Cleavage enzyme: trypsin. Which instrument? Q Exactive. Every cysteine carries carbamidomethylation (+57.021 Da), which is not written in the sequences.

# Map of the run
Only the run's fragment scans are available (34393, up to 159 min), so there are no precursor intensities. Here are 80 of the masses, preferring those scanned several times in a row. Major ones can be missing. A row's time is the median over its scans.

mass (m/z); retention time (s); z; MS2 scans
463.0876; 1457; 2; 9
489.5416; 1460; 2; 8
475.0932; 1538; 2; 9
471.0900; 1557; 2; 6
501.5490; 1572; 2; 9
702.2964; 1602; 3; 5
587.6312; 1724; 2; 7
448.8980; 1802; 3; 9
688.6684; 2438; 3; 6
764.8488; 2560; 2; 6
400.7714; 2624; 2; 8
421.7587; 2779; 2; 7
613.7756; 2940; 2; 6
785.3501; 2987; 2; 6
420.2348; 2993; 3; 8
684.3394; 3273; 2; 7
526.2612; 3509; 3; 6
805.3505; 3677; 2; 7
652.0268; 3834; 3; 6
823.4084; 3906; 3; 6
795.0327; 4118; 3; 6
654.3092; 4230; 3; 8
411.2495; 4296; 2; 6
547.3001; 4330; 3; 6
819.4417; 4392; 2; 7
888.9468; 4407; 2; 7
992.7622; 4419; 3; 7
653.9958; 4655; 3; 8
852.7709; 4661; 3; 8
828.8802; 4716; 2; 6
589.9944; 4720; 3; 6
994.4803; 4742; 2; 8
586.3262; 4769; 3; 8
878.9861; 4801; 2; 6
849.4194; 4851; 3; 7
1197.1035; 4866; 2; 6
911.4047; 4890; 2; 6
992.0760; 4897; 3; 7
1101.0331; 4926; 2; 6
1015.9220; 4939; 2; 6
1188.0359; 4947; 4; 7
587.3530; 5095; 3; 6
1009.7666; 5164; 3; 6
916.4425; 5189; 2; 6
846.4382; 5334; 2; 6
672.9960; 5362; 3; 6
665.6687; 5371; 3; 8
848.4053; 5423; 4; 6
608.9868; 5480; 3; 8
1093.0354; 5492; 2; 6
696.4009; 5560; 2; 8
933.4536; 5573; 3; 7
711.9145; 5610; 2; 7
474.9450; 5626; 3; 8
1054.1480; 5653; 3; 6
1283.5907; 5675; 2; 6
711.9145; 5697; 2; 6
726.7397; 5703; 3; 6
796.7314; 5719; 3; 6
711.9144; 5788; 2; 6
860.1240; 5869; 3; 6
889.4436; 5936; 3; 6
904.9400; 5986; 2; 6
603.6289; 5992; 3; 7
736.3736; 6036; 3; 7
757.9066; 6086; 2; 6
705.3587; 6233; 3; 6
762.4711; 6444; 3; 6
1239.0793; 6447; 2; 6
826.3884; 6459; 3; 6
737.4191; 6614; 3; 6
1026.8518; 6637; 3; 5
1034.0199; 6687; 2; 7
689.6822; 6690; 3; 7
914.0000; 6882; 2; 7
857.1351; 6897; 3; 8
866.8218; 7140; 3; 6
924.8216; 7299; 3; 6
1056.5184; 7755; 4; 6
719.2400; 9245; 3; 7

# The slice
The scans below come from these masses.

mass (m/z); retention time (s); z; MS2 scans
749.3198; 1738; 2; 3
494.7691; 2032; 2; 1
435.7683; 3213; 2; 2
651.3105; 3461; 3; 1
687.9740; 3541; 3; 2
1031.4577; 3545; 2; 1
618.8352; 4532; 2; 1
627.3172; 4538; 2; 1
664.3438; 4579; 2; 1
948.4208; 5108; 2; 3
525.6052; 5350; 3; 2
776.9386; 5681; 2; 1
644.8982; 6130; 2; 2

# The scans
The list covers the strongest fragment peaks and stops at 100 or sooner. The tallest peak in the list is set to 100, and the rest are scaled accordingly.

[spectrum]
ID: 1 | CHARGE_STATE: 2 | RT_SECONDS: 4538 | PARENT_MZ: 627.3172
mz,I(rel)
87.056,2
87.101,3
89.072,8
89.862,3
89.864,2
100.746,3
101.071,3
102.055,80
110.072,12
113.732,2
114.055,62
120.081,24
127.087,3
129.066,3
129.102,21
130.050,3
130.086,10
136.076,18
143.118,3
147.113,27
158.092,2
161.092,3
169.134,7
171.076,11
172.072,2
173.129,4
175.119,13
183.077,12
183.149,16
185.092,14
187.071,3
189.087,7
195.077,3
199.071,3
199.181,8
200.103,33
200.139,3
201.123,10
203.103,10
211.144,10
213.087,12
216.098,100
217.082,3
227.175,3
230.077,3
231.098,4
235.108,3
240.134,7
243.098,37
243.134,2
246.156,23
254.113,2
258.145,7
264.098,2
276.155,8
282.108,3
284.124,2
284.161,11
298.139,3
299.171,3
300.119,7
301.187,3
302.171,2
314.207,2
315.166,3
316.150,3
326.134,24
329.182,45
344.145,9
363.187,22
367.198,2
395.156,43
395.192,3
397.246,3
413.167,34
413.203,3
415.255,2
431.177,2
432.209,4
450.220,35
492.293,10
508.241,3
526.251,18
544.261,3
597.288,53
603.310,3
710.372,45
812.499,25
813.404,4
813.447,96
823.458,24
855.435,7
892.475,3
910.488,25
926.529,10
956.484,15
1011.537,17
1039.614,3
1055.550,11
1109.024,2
Interpretation: [+42.0106]-AETSLIFSSEK (0.99)
Marked peaks: 102.055: imm E; 114.055: b1; 120.081: imm F; 129.102: y1-H2O; 130.086: y1-NH3; 147.113: y1; 243.098: b2; 258.145: y2-H2O; 276.155: y2; 284.161: TSL-H2O internal; 302.171: TSL internal; 314.207: SLI internal; 316.150: a3; 326.134: b3-H2O; 344.145: b3; 363.187: y3; 413.167: b4-H2O; 415.255: TSLI internal; 431.177: b4; 432.209: y4-H2O; 450.220: y4; 526.251: b5-H2O; 544.261: b5; 597.288: y5; 710.372: y6; 823.458: y7; 892.475: y8-H2O; 910.488: y8; 1011.537: y9

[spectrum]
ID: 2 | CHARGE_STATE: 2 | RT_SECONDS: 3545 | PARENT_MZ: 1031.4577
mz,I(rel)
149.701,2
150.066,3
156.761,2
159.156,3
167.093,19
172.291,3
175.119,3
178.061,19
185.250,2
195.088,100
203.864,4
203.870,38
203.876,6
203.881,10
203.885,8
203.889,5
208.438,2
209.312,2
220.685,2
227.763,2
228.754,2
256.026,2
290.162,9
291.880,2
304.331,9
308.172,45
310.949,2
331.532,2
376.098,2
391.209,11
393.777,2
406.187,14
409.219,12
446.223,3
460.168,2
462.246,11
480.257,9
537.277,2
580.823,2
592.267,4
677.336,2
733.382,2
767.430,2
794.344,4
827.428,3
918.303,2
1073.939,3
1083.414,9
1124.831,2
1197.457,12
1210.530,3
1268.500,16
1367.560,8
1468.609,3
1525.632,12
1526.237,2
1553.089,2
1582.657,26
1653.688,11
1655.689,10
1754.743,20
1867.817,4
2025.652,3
Interpretation: GHLTAGGTVANCEAMWCAR (0.99)
Marked peaks: 167.093: a2; 175.119: y1; 195.088: b2; 290.162: b3-H2O; 308.172: b3; 391.209: b4-H2O; 406.187: y3; 409.219: b4; 462.246: b5-H2O; 480.257: b5; 537.277: b6; 592.267: y4; 677.336: b8-H2O; 794.344: y6; 1083.414: y8; 1197.457: y9; 1268.500: y10; 1367.560: y11; 1468.609: y12; 1525.632: y13; 1582.657: y14; 1653.688: y15; 1754.743: y16; 1867.817: y17

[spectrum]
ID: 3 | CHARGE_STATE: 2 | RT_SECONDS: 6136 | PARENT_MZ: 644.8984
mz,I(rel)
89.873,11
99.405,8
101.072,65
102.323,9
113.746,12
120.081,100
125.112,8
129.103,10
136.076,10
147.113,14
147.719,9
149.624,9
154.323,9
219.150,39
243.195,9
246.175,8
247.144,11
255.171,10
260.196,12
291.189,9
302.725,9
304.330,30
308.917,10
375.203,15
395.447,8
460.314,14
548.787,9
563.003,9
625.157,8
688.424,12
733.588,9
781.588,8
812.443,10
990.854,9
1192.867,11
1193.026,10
Interpretation: VFQLLVESILK (0.99)
Marked peaks: 101.072: imm Q; 120.081: imm F; 129.103: y1-H2O; 147.113: y1; 219.150: a2; 247.144: b2; 260.196: y2; 375.203: b3; 460.314: y4; 688.424: y6

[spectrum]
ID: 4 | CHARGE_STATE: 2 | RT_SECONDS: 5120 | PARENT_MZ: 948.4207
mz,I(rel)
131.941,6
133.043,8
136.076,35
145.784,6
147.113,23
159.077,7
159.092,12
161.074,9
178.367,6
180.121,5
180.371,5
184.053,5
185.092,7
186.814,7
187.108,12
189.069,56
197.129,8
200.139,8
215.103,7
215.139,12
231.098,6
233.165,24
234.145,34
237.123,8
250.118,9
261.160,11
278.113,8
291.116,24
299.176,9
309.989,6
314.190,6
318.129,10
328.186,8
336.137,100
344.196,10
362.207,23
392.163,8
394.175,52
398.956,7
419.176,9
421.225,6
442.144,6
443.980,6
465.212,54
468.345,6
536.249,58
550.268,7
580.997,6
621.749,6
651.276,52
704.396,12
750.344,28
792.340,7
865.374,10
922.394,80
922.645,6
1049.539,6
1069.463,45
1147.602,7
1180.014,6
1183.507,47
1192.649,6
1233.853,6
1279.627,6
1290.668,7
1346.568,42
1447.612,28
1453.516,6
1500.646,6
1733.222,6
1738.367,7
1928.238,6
Interpretation: GMFLTYNFGDVDAACSK (0.99)
Marked peaks: 133.043: imm C(cam); 136.076: imm Y; 147.113: y1; 161.074: a2; 187.108: DV-CO internal; 189.069: b2; 197.129: LT-H2O internal; 215.103: DV internal; 215.139: LT internal; 233.165: FL-CO internal; 234.145: y2; 250.118: YN-CO internal; 261.160: FL internal; 278.113: YN internal; 318.129: b3-H2O; 336.137: b3; 344.196: FLT-H2O internal; 362.207: FLT internal; 394.175: y3; 465.212: y4; 536.249: y5; 550.268: b5; 651.276: y6; 750.344: y7; 865.374: y8; 922.394: y9; 1069.463: y10; 1183.507: y11; 1346.568: y12; 1447.612: y13

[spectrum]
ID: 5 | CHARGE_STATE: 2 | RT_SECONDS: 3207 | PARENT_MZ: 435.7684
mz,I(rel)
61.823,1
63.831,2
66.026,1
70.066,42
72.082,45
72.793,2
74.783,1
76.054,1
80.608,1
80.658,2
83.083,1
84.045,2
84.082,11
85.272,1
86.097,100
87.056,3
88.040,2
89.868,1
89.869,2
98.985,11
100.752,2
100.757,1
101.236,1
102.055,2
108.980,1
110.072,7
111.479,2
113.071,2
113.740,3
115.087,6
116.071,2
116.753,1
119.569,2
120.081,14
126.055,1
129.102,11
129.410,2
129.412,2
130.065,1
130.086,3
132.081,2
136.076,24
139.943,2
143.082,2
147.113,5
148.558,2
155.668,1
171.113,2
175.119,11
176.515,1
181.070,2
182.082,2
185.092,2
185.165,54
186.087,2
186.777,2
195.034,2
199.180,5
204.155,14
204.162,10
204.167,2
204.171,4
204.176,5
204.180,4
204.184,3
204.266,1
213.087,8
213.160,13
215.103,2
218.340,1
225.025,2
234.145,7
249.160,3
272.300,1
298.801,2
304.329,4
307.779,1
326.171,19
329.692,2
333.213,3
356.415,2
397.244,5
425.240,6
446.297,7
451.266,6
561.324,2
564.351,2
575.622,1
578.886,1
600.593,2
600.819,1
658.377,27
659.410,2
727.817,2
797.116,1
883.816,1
Interpretation: VLPDLVSK (0.85) or anything else (0.15)
Marked peaks: 70.066: imm P; 72.082: imm V; 84.082: imm K-NH3; 86.097: imm L/I; 88.040: imm D; 129.102: y1-H2O; 130.086: y1-NH3; 147.113: y1; 185.092: PD-CO internal; 185.165: a2; 213.087: PD internal; 213.160: b2; 234.145: y2; 326.171: LPD internal; 329.692: y6^2; 333.213: y3; 397.244: a4; 425.240: b4; 446.297: y4; 561.324: y5; 658.377: y6

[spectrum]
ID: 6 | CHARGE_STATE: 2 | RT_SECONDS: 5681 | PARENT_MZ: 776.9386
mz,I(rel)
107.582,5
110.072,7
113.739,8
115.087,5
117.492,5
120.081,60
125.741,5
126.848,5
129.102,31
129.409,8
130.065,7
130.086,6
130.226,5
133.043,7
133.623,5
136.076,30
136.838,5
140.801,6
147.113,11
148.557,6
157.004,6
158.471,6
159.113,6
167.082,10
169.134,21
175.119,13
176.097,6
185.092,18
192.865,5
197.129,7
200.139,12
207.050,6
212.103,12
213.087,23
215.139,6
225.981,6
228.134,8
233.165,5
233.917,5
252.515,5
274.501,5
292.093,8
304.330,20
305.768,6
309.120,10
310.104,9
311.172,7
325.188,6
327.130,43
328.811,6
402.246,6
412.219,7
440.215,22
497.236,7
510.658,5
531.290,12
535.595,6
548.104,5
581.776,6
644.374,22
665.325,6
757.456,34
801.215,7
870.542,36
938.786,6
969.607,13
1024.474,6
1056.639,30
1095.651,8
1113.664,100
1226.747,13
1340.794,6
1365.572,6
Interpretation: DPNLGSVILLENLR (0.99)
Marked peaks: 175.119: y1; 185.092: a2; 200.139: NL-CO internal; 212.103: PN internal; 213.087: b2; 228.134: NL internal; 309.120: b3-H2O; 310.104: b3-NH3; 325.188: PNL internal; 327.130: b3; 402.246: y3; 412.219: a4; 440.215: b4; 497.236: b5; 531.290: y4; 644.374: y5; 665.325: b7-H2O; 757.456: y6; 870.542: y7; 969.607: y8; 1056.639: y9; 1095.651: y10-H2O; 1113.664: y10; 1226.747: y11; 1340.794: y12

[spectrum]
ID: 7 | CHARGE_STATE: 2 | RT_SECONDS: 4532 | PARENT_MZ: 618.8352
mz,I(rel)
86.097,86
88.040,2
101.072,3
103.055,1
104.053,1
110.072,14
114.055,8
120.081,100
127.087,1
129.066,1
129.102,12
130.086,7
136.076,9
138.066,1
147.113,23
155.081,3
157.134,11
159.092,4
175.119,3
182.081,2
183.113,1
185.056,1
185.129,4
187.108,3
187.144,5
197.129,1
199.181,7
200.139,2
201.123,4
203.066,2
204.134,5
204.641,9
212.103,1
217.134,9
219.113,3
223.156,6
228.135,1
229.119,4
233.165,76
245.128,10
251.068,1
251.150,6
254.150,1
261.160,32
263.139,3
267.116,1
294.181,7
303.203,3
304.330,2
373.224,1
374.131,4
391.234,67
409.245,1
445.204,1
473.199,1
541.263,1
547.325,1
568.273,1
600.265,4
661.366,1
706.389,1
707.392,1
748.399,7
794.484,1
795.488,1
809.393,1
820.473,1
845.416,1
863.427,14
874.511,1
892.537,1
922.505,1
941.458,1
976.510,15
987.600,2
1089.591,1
Interpretation: FLIDSNGVPFK (0.99)
Marked peaks: 86.097: imm L/I; 88.040: imm D; 120.081: imm F; 129.102: y1-H2O; 130.086: y1-NH3; 147.113: y1; 185.056: DS-H2O internal; 197.129: VP internal; 201.123: ID-CO internal; 203.066: DS internal; 217.134: PF-CO internal; 229.119: ID internal; 233.165: a2; 245.128: PF internal; 254.150: GVP internal; 261.160: b2; 294.181: y2; 373.224: y3-H2O; 374.131: DSNG internal; 391.234: y3; 547.325: y5; 661.366: y6; 748.399: y7; 845.416: y8-H2O; 863.427: y8; 976.510: y9; 1089.591: y10

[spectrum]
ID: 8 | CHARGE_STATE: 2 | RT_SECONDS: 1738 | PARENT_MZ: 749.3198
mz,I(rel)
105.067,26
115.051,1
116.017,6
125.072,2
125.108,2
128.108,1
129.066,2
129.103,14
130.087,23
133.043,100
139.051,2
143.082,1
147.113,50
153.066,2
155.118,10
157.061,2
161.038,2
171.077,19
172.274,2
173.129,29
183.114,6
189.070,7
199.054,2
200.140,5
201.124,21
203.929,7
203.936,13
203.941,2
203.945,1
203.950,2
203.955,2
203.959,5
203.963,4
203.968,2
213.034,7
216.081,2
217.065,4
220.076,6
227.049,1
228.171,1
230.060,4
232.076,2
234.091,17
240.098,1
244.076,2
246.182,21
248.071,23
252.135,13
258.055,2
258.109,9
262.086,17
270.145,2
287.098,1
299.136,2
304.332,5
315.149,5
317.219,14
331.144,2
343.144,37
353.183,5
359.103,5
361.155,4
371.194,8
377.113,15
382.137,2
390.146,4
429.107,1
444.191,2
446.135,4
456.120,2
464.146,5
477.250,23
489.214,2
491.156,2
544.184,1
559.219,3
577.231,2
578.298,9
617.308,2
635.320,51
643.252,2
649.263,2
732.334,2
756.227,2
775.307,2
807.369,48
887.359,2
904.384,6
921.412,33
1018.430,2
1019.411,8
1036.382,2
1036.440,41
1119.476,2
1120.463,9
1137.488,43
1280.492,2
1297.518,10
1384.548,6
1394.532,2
Interpretation: LSCTDNGDGTCAVK (0.99)
Marked peaks: 129.103: y1-H2O; 130.087: y1-NH3; 133.043: imm C(cam); 147.113: y1; 173.129: a2; 183.114: b2-H2O; 201.124: b2; 220.076: SC-CO internal; 228.171: y2-H2O; 230.060: SC-H2O internal; 232.076: CA internal; 234.091: CT-CO internal; 244.076: CT-H2O internal; 246.182: y2; 248.071: SC internal; 262.086: CT internal; 287.098: DNG internal; 317.219: y3; 331.144: CAV internal; 343.144: b3-H2O; 359.103: CTD-H2O internal; 361.155: b3; 377.113: CTD internal; 390.146: GTCA internal; 444.191: b4-H2O; 464.146: SCTD internal; 477.250: y4; 491.156: CTDN internal; 559.219: b5-H2O; 577.231: b5; 578.298: y5; 617.308: y6-H2O; 635.320: y6; 649.263: y12^2; 732.334: y7-H2O; 807.369: y8; 904.384: y9-NH3; 921.412: y9; 1018.430: y10-H2O; 1019.411: y10-NH3; 1036.440: y10; 1119.476: y11-H2O; 1120.463: y11-NH3; 1137.488: y11; 1280.492: y12-NH3; 1297.518: y12; 1384.548: y13

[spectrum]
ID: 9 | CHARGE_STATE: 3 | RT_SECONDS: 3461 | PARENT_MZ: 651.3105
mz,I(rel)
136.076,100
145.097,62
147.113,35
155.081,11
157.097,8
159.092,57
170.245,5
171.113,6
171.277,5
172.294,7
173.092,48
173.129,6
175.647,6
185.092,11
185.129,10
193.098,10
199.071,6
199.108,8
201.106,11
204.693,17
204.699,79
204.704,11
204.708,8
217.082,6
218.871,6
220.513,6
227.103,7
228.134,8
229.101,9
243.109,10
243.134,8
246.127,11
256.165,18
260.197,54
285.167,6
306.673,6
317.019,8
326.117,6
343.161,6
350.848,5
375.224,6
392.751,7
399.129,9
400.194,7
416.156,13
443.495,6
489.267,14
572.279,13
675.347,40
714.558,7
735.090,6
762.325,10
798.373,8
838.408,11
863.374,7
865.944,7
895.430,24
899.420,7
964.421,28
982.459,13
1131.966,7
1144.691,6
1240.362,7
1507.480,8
Interpretation: ATDQRPETASGYWNDLK (0.99)
Marked peaks: 136.076: imm Y; 145.097: a2; 147.113: y1; 155.081: b2-H2O; 159.092: imm W; 173.092: b2; 199.071: TD-H2O internal; 199.108: PE-CO internal; 217.082: TD internal; 227.103: PE internal; 260.197: y2; 285.167: QR internal; 343.161: NDL internal; 375.224: y3; 400.194: DQR internal; 416.156: WND internal; 489.267: y4; 572.279: b5; 675.347: y5; 798.373: b7; 838.408: y6; 895.430: y7; 899.420: b8; 982.459: y8

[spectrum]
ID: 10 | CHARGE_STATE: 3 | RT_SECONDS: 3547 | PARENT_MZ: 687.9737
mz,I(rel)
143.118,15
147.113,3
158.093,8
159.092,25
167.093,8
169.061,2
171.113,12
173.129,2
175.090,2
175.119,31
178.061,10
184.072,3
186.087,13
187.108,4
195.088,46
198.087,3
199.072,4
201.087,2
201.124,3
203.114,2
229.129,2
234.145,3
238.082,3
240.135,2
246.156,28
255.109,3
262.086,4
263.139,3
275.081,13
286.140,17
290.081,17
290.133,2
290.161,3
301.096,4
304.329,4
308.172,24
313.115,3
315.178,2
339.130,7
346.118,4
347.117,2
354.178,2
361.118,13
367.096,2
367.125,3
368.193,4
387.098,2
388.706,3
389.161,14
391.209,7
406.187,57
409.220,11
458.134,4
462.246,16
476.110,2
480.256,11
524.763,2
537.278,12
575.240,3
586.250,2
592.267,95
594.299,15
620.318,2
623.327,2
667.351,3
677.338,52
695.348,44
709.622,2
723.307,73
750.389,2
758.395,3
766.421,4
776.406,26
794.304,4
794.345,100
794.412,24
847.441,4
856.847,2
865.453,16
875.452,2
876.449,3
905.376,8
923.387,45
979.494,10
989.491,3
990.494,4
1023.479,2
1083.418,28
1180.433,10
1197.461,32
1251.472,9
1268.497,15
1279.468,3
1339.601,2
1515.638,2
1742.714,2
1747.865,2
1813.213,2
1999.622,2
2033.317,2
The same neutral mass as scan 2, at another charge and at about the same time. The peaks in common include scan 2's b6, y1, y3, y4, y6, y8, y9 and y10.
Interpretation: GHLTAGGTVANCEAMWCAR (0.99)
Marked peaks: 143.118: VA-CO internal; 158.093: y1-NH3; 159.092: imm W; 167.093: a2; 171.113: VA internal; 173.129: TV-CO internal; 175.119: y1; 186.087: AN internal; 195.088: b2; 201.087: EA internal; 201.124: TV internal; 229.129: y2-NH3; 246.156: y2; 262.086: CE-CO internal; 275.081: NC internal; 290.081: CE internal; 290.161: b3-H2O; 308.172: b3; 346.118: ANC internal; 347.117: WC internal; 361.118: CEA internal; 388.706: b9-H2O^2; 389.161: y3-NH3; 391.209: b4-H2O; 406.187: y3; 409.220: b4; 462.246: b5-H2O; 480.256: b5; 537.278: b6; 575.240: y4-NH3; 592.267: y4; 594.299: b7; 667.351: a8; 677.338: b8-H2O; 695.348: b8; 723.307: y5; 766.421: a9; 776.406: b9-H2O; 794.345: y6; 794.412: b9; 847.441: b10-H2O; 865.453: b10; 905.376: y7-H2O; 923.387: y7; 979.494: b11; 1083.418: y8; 1180.433: y9-NH3; 1197.461: y9; 1251.472: y10-NH3; 1268.497: y10; 1339.601: b14

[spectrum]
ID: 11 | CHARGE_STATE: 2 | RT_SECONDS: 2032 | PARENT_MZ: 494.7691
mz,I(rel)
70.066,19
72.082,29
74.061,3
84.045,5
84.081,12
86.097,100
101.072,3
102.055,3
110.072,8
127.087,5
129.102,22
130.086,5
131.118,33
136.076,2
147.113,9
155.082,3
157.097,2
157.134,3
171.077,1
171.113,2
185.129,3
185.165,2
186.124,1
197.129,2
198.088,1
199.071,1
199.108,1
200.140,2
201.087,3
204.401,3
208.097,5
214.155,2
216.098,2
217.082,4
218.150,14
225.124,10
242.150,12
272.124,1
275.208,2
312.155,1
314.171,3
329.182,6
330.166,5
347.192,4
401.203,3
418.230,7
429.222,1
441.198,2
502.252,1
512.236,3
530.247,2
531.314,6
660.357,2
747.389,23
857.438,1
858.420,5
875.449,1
Interpretation: LQSELAEAK (0.99)
Marked peaks: 84.045: imm E-H2O; 84.081: imm K-NH3; 86.097: imm L/I; 101.072: imm Q; 102.055: imm E; 129.102: y1-H2O; 130.086: y1-NH3; 147.113: y1; 157.134: LA-CO internal; 185.129: LA internal; 198.088: QS-H2O internal; 199.071: SE-H2O internal; 200.140: y2-H2O; 201.087: AE internal; 214.155: a2; 216.098: QS internal; 217.082: SE internal; 218.150: y2; 225.124: b2-NH3; 242.150: b2; 272.124: AEA internal; 312.155: b3-NH3; 314.171: ELA internal; 329.182: b3; 330.166: y3-NH3; 347.192: y3; 401.203: y4-NH3; 418.230: y4; 429.222: y8-H2O^2; 441.198: b4-NH3; 531.314: y5; 660.357: y6; 747.389: y7; 857.438: y8-H2O; 858.420: y8-NH3; 875.449: y8

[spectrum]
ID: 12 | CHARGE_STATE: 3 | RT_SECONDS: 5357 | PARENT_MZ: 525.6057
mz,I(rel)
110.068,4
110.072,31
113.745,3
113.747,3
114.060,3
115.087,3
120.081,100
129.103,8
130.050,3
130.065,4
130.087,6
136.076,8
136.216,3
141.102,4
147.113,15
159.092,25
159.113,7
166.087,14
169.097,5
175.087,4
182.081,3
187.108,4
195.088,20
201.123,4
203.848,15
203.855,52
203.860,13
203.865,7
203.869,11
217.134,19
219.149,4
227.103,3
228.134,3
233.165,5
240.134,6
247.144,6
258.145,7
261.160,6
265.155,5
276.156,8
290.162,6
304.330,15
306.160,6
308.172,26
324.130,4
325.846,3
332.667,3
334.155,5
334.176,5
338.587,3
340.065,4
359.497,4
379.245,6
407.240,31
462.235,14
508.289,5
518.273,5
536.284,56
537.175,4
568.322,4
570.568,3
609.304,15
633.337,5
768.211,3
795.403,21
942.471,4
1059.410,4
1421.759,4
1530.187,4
Interpretation: HGLVEPFSVFWEK (0.99)
Marked peaks: 110.072: imm H; 120.081: imm F; 129.103: y1-H2O; 130.087: y1-NH3; 147.113: y1; 159.092: imm W; 159.113: SV-CO internal; 169.097: SV-H2O internal; 187.108: SV internal; 195.088: b2; 219.149: VF-CO internal; 227.103: EP internal; 247.144: VF internal; 258.145: y2-H2O; 276.156: y2; 290.162: b3-H2O; 306.160: FW-CO internal; 308.172: b3; 334.155: FW internal; 334.176: FSV internal; 379.245: a4; 407.240: b4; 462.235: y3; 508.289: a5; 518.273: b5-H2O; 536.284: b5; 609.304: y4; 633.337: b6; 795.403: y6; 942.471: y7

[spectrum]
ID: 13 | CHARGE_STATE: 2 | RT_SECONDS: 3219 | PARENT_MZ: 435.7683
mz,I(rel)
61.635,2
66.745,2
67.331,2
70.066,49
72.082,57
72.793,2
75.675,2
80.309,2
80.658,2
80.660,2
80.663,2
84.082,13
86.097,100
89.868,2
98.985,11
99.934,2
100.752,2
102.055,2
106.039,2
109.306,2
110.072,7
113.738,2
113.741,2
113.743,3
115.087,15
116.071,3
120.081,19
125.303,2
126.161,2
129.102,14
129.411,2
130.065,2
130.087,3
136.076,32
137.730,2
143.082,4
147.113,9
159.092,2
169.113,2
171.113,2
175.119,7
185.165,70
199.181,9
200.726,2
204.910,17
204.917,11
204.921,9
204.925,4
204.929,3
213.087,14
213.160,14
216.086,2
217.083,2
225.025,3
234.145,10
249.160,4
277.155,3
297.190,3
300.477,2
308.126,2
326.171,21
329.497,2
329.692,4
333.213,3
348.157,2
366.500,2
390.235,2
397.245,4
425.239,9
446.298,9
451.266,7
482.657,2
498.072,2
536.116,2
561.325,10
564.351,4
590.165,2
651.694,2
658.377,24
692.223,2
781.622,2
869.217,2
Interpretation: VLPDLSVK (0.35) or VLPDLVSK (0.30) or anything else (0.35)
Another sequence also explains some of the peaks.
Marked peaks for the first candidate: 70.066: imm P; 72.082: imm V; 84.082: imm K-NH3; 86.097: imm L/I; 129.102: y1-H2O; 130.087: y1-NH3; 147.113: y1; 185.165: a2; 213.087: PD internal; 213.160: b2; 326.171: LPD internal; 329.692: y6^2; 333.213: y3; 397.245: a4; 425.239: b4; 446.298: y4; 561.325: y5; 658.377: y6

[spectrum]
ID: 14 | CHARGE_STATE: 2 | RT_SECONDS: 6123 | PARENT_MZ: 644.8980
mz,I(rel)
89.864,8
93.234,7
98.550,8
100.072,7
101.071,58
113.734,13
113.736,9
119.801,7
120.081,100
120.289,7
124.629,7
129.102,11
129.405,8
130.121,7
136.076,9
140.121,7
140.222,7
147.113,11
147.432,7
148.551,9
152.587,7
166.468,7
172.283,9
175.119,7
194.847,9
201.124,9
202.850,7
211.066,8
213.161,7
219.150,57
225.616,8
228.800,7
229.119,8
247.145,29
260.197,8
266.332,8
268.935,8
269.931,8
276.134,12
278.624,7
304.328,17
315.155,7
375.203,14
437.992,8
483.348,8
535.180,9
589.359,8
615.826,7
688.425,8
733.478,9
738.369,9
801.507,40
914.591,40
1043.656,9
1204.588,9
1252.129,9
The same precursor as scan 3 and at about the same time. The peaks in common include that scan's b2, b3, y1, y2 and y6.
Interpretation: VFQLLVESILK (0.99)
Marked peaks: 101.071: imm Q; 120.081: imm F; 129.102: y1-H2O; 147.113: y1; 201.124: SI internal; 213.161: LV internal; 219.150: a2; 229.119: VE internal; 247.145: b2; 260.197: y2; 276.134: FQ internal; 375.203: b3; 589.359: y5; 688.425: y6; 801.507: y7; 914.591: y8

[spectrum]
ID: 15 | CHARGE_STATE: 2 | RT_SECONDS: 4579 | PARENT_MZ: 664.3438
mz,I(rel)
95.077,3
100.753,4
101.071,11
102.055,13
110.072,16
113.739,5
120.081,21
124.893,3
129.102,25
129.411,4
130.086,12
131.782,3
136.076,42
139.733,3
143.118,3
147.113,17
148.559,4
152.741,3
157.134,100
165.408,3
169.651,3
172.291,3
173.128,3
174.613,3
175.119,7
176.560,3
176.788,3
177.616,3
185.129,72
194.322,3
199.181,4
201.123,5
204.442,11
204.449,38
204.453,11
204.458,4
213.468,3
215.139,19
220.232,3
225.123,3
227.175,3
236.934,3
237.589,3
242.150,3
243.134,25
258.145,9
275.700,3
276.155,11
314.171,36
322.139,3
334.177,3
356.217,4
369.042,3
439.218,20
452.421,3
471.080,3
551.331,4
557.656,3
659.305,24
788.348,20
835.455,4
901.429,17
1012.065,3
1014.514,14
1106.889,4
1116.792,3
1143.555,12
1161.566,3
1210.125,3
Interpretation: ALELLEGYYEK (0.99)
Marked peaks: 102.055: imm E; 129.102: y1-H2O; 130.086: y1-NH3; 136.076: imm Y; 147.113: y1; 157.134: a2; 185.129: b2; 199.181: LL-CO internal; 215.139: LE-CO internal; 225.123: LE-H2O internal; 227.175: LL internal; 243.134: LE internal; 258.145: y2-H2O; 276.155: y2; 314.171: b3; 356.217: LEL internal; 439.218: y3; 659.305: y5; 788.348: y6; 901.429: y7; 1014.514: y8; 1143.555: y9

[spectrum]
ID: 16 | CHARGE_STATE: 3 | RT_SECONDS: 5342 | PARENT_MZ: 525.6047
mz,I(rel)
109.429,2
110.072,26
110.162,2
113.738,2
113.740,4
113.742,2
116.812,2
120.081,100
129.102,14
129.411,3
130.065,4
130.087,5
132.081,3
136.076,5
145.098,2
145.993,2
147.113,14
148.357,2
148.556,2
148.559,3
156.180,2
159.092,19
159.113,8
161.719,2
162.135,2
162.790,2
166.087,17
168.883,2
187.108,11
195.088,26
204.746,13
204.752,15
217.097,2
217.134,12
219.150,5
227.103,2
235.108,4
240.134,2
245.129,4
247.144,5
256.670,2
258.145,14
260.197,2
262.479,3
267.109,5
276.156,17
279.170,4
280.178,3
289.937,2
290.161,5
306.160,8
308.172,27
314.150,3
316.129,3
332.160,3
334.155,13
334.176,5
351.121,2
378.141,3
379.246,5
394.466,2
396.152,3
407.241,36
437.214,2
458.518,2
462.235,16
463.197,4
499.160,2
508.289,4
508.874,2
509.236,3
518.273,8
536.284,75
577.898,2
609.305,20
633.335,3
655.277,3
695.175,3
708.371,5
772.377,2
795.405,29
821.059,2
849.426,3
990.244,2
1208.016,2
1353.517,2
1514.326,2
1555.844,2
Same precursor as scan 12 and at about the same time. Recurring here: scan 12's b4, b5, b6, y1, y2, y3, y4 and y6.
Interpretation: HGLVEPFSVFWEK (0.99)
Marked peaks: 110.072: imm H; 120.081: imm F; 129.102: y1-H2O; 130.087: y1-NH3; 147.113: y1; 159.092: imm W; 159.113: SV-CO internal; 187.108: SV internal; 195.088: b2; 217.097: FS-H2O internal; 217.134: PF-CO internal; 219.150: VF-CO internal; 227.103: EP internal; 235.108: FS internal; 245.129: PF internal; 247.144: VF internal; 258.145: y2-H2O; 276.156: y2; 280.178: a3; 290.161: b3-H2O; 306.160: FW-CO internal; 308.172: b3; 314.150: PFS-H2O internal; 316.129: WE internal; 332.160: PFS internal; 334.155: FW internal; 334.176: FSV internal; 379.246: a4; 407.241: b4; 462.235: y3; 463.197: FWE internal; 508.289: a5; 518.273: b5-H2O; 536.284: b5; 609.305: y4; 633.335: b6; 708.371: y5; 795.405: y6; 849.426: b8-H2O

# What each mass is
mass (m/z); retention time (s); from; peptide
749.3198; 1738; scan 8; LSCTDNGDGTCAVK
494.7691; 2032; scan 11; LQSELAEAK
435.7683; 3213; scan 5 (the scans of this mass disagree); VLPDLVSK
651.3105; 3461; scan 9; ATDQRPETASGYWNDLK
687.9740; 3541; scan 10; GHLTAGGTVANCEAMWCAR
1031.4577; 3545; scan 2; GHLTAGGTVANCEAMWCAR
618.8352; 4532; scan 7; FLIDSNGVPFK
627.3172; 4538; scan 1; [+42.0106]-AETSLIFSSEK
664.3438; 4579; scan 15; ALELLEGYYEK
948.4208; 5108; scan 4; GMFLTYNFGDVDAACSK
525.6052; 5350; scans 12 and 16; HGLVEPFSVFWEK
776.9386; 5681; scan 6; DPNLGSVILLENLR
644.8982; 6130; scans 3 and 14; VFQLLVESILK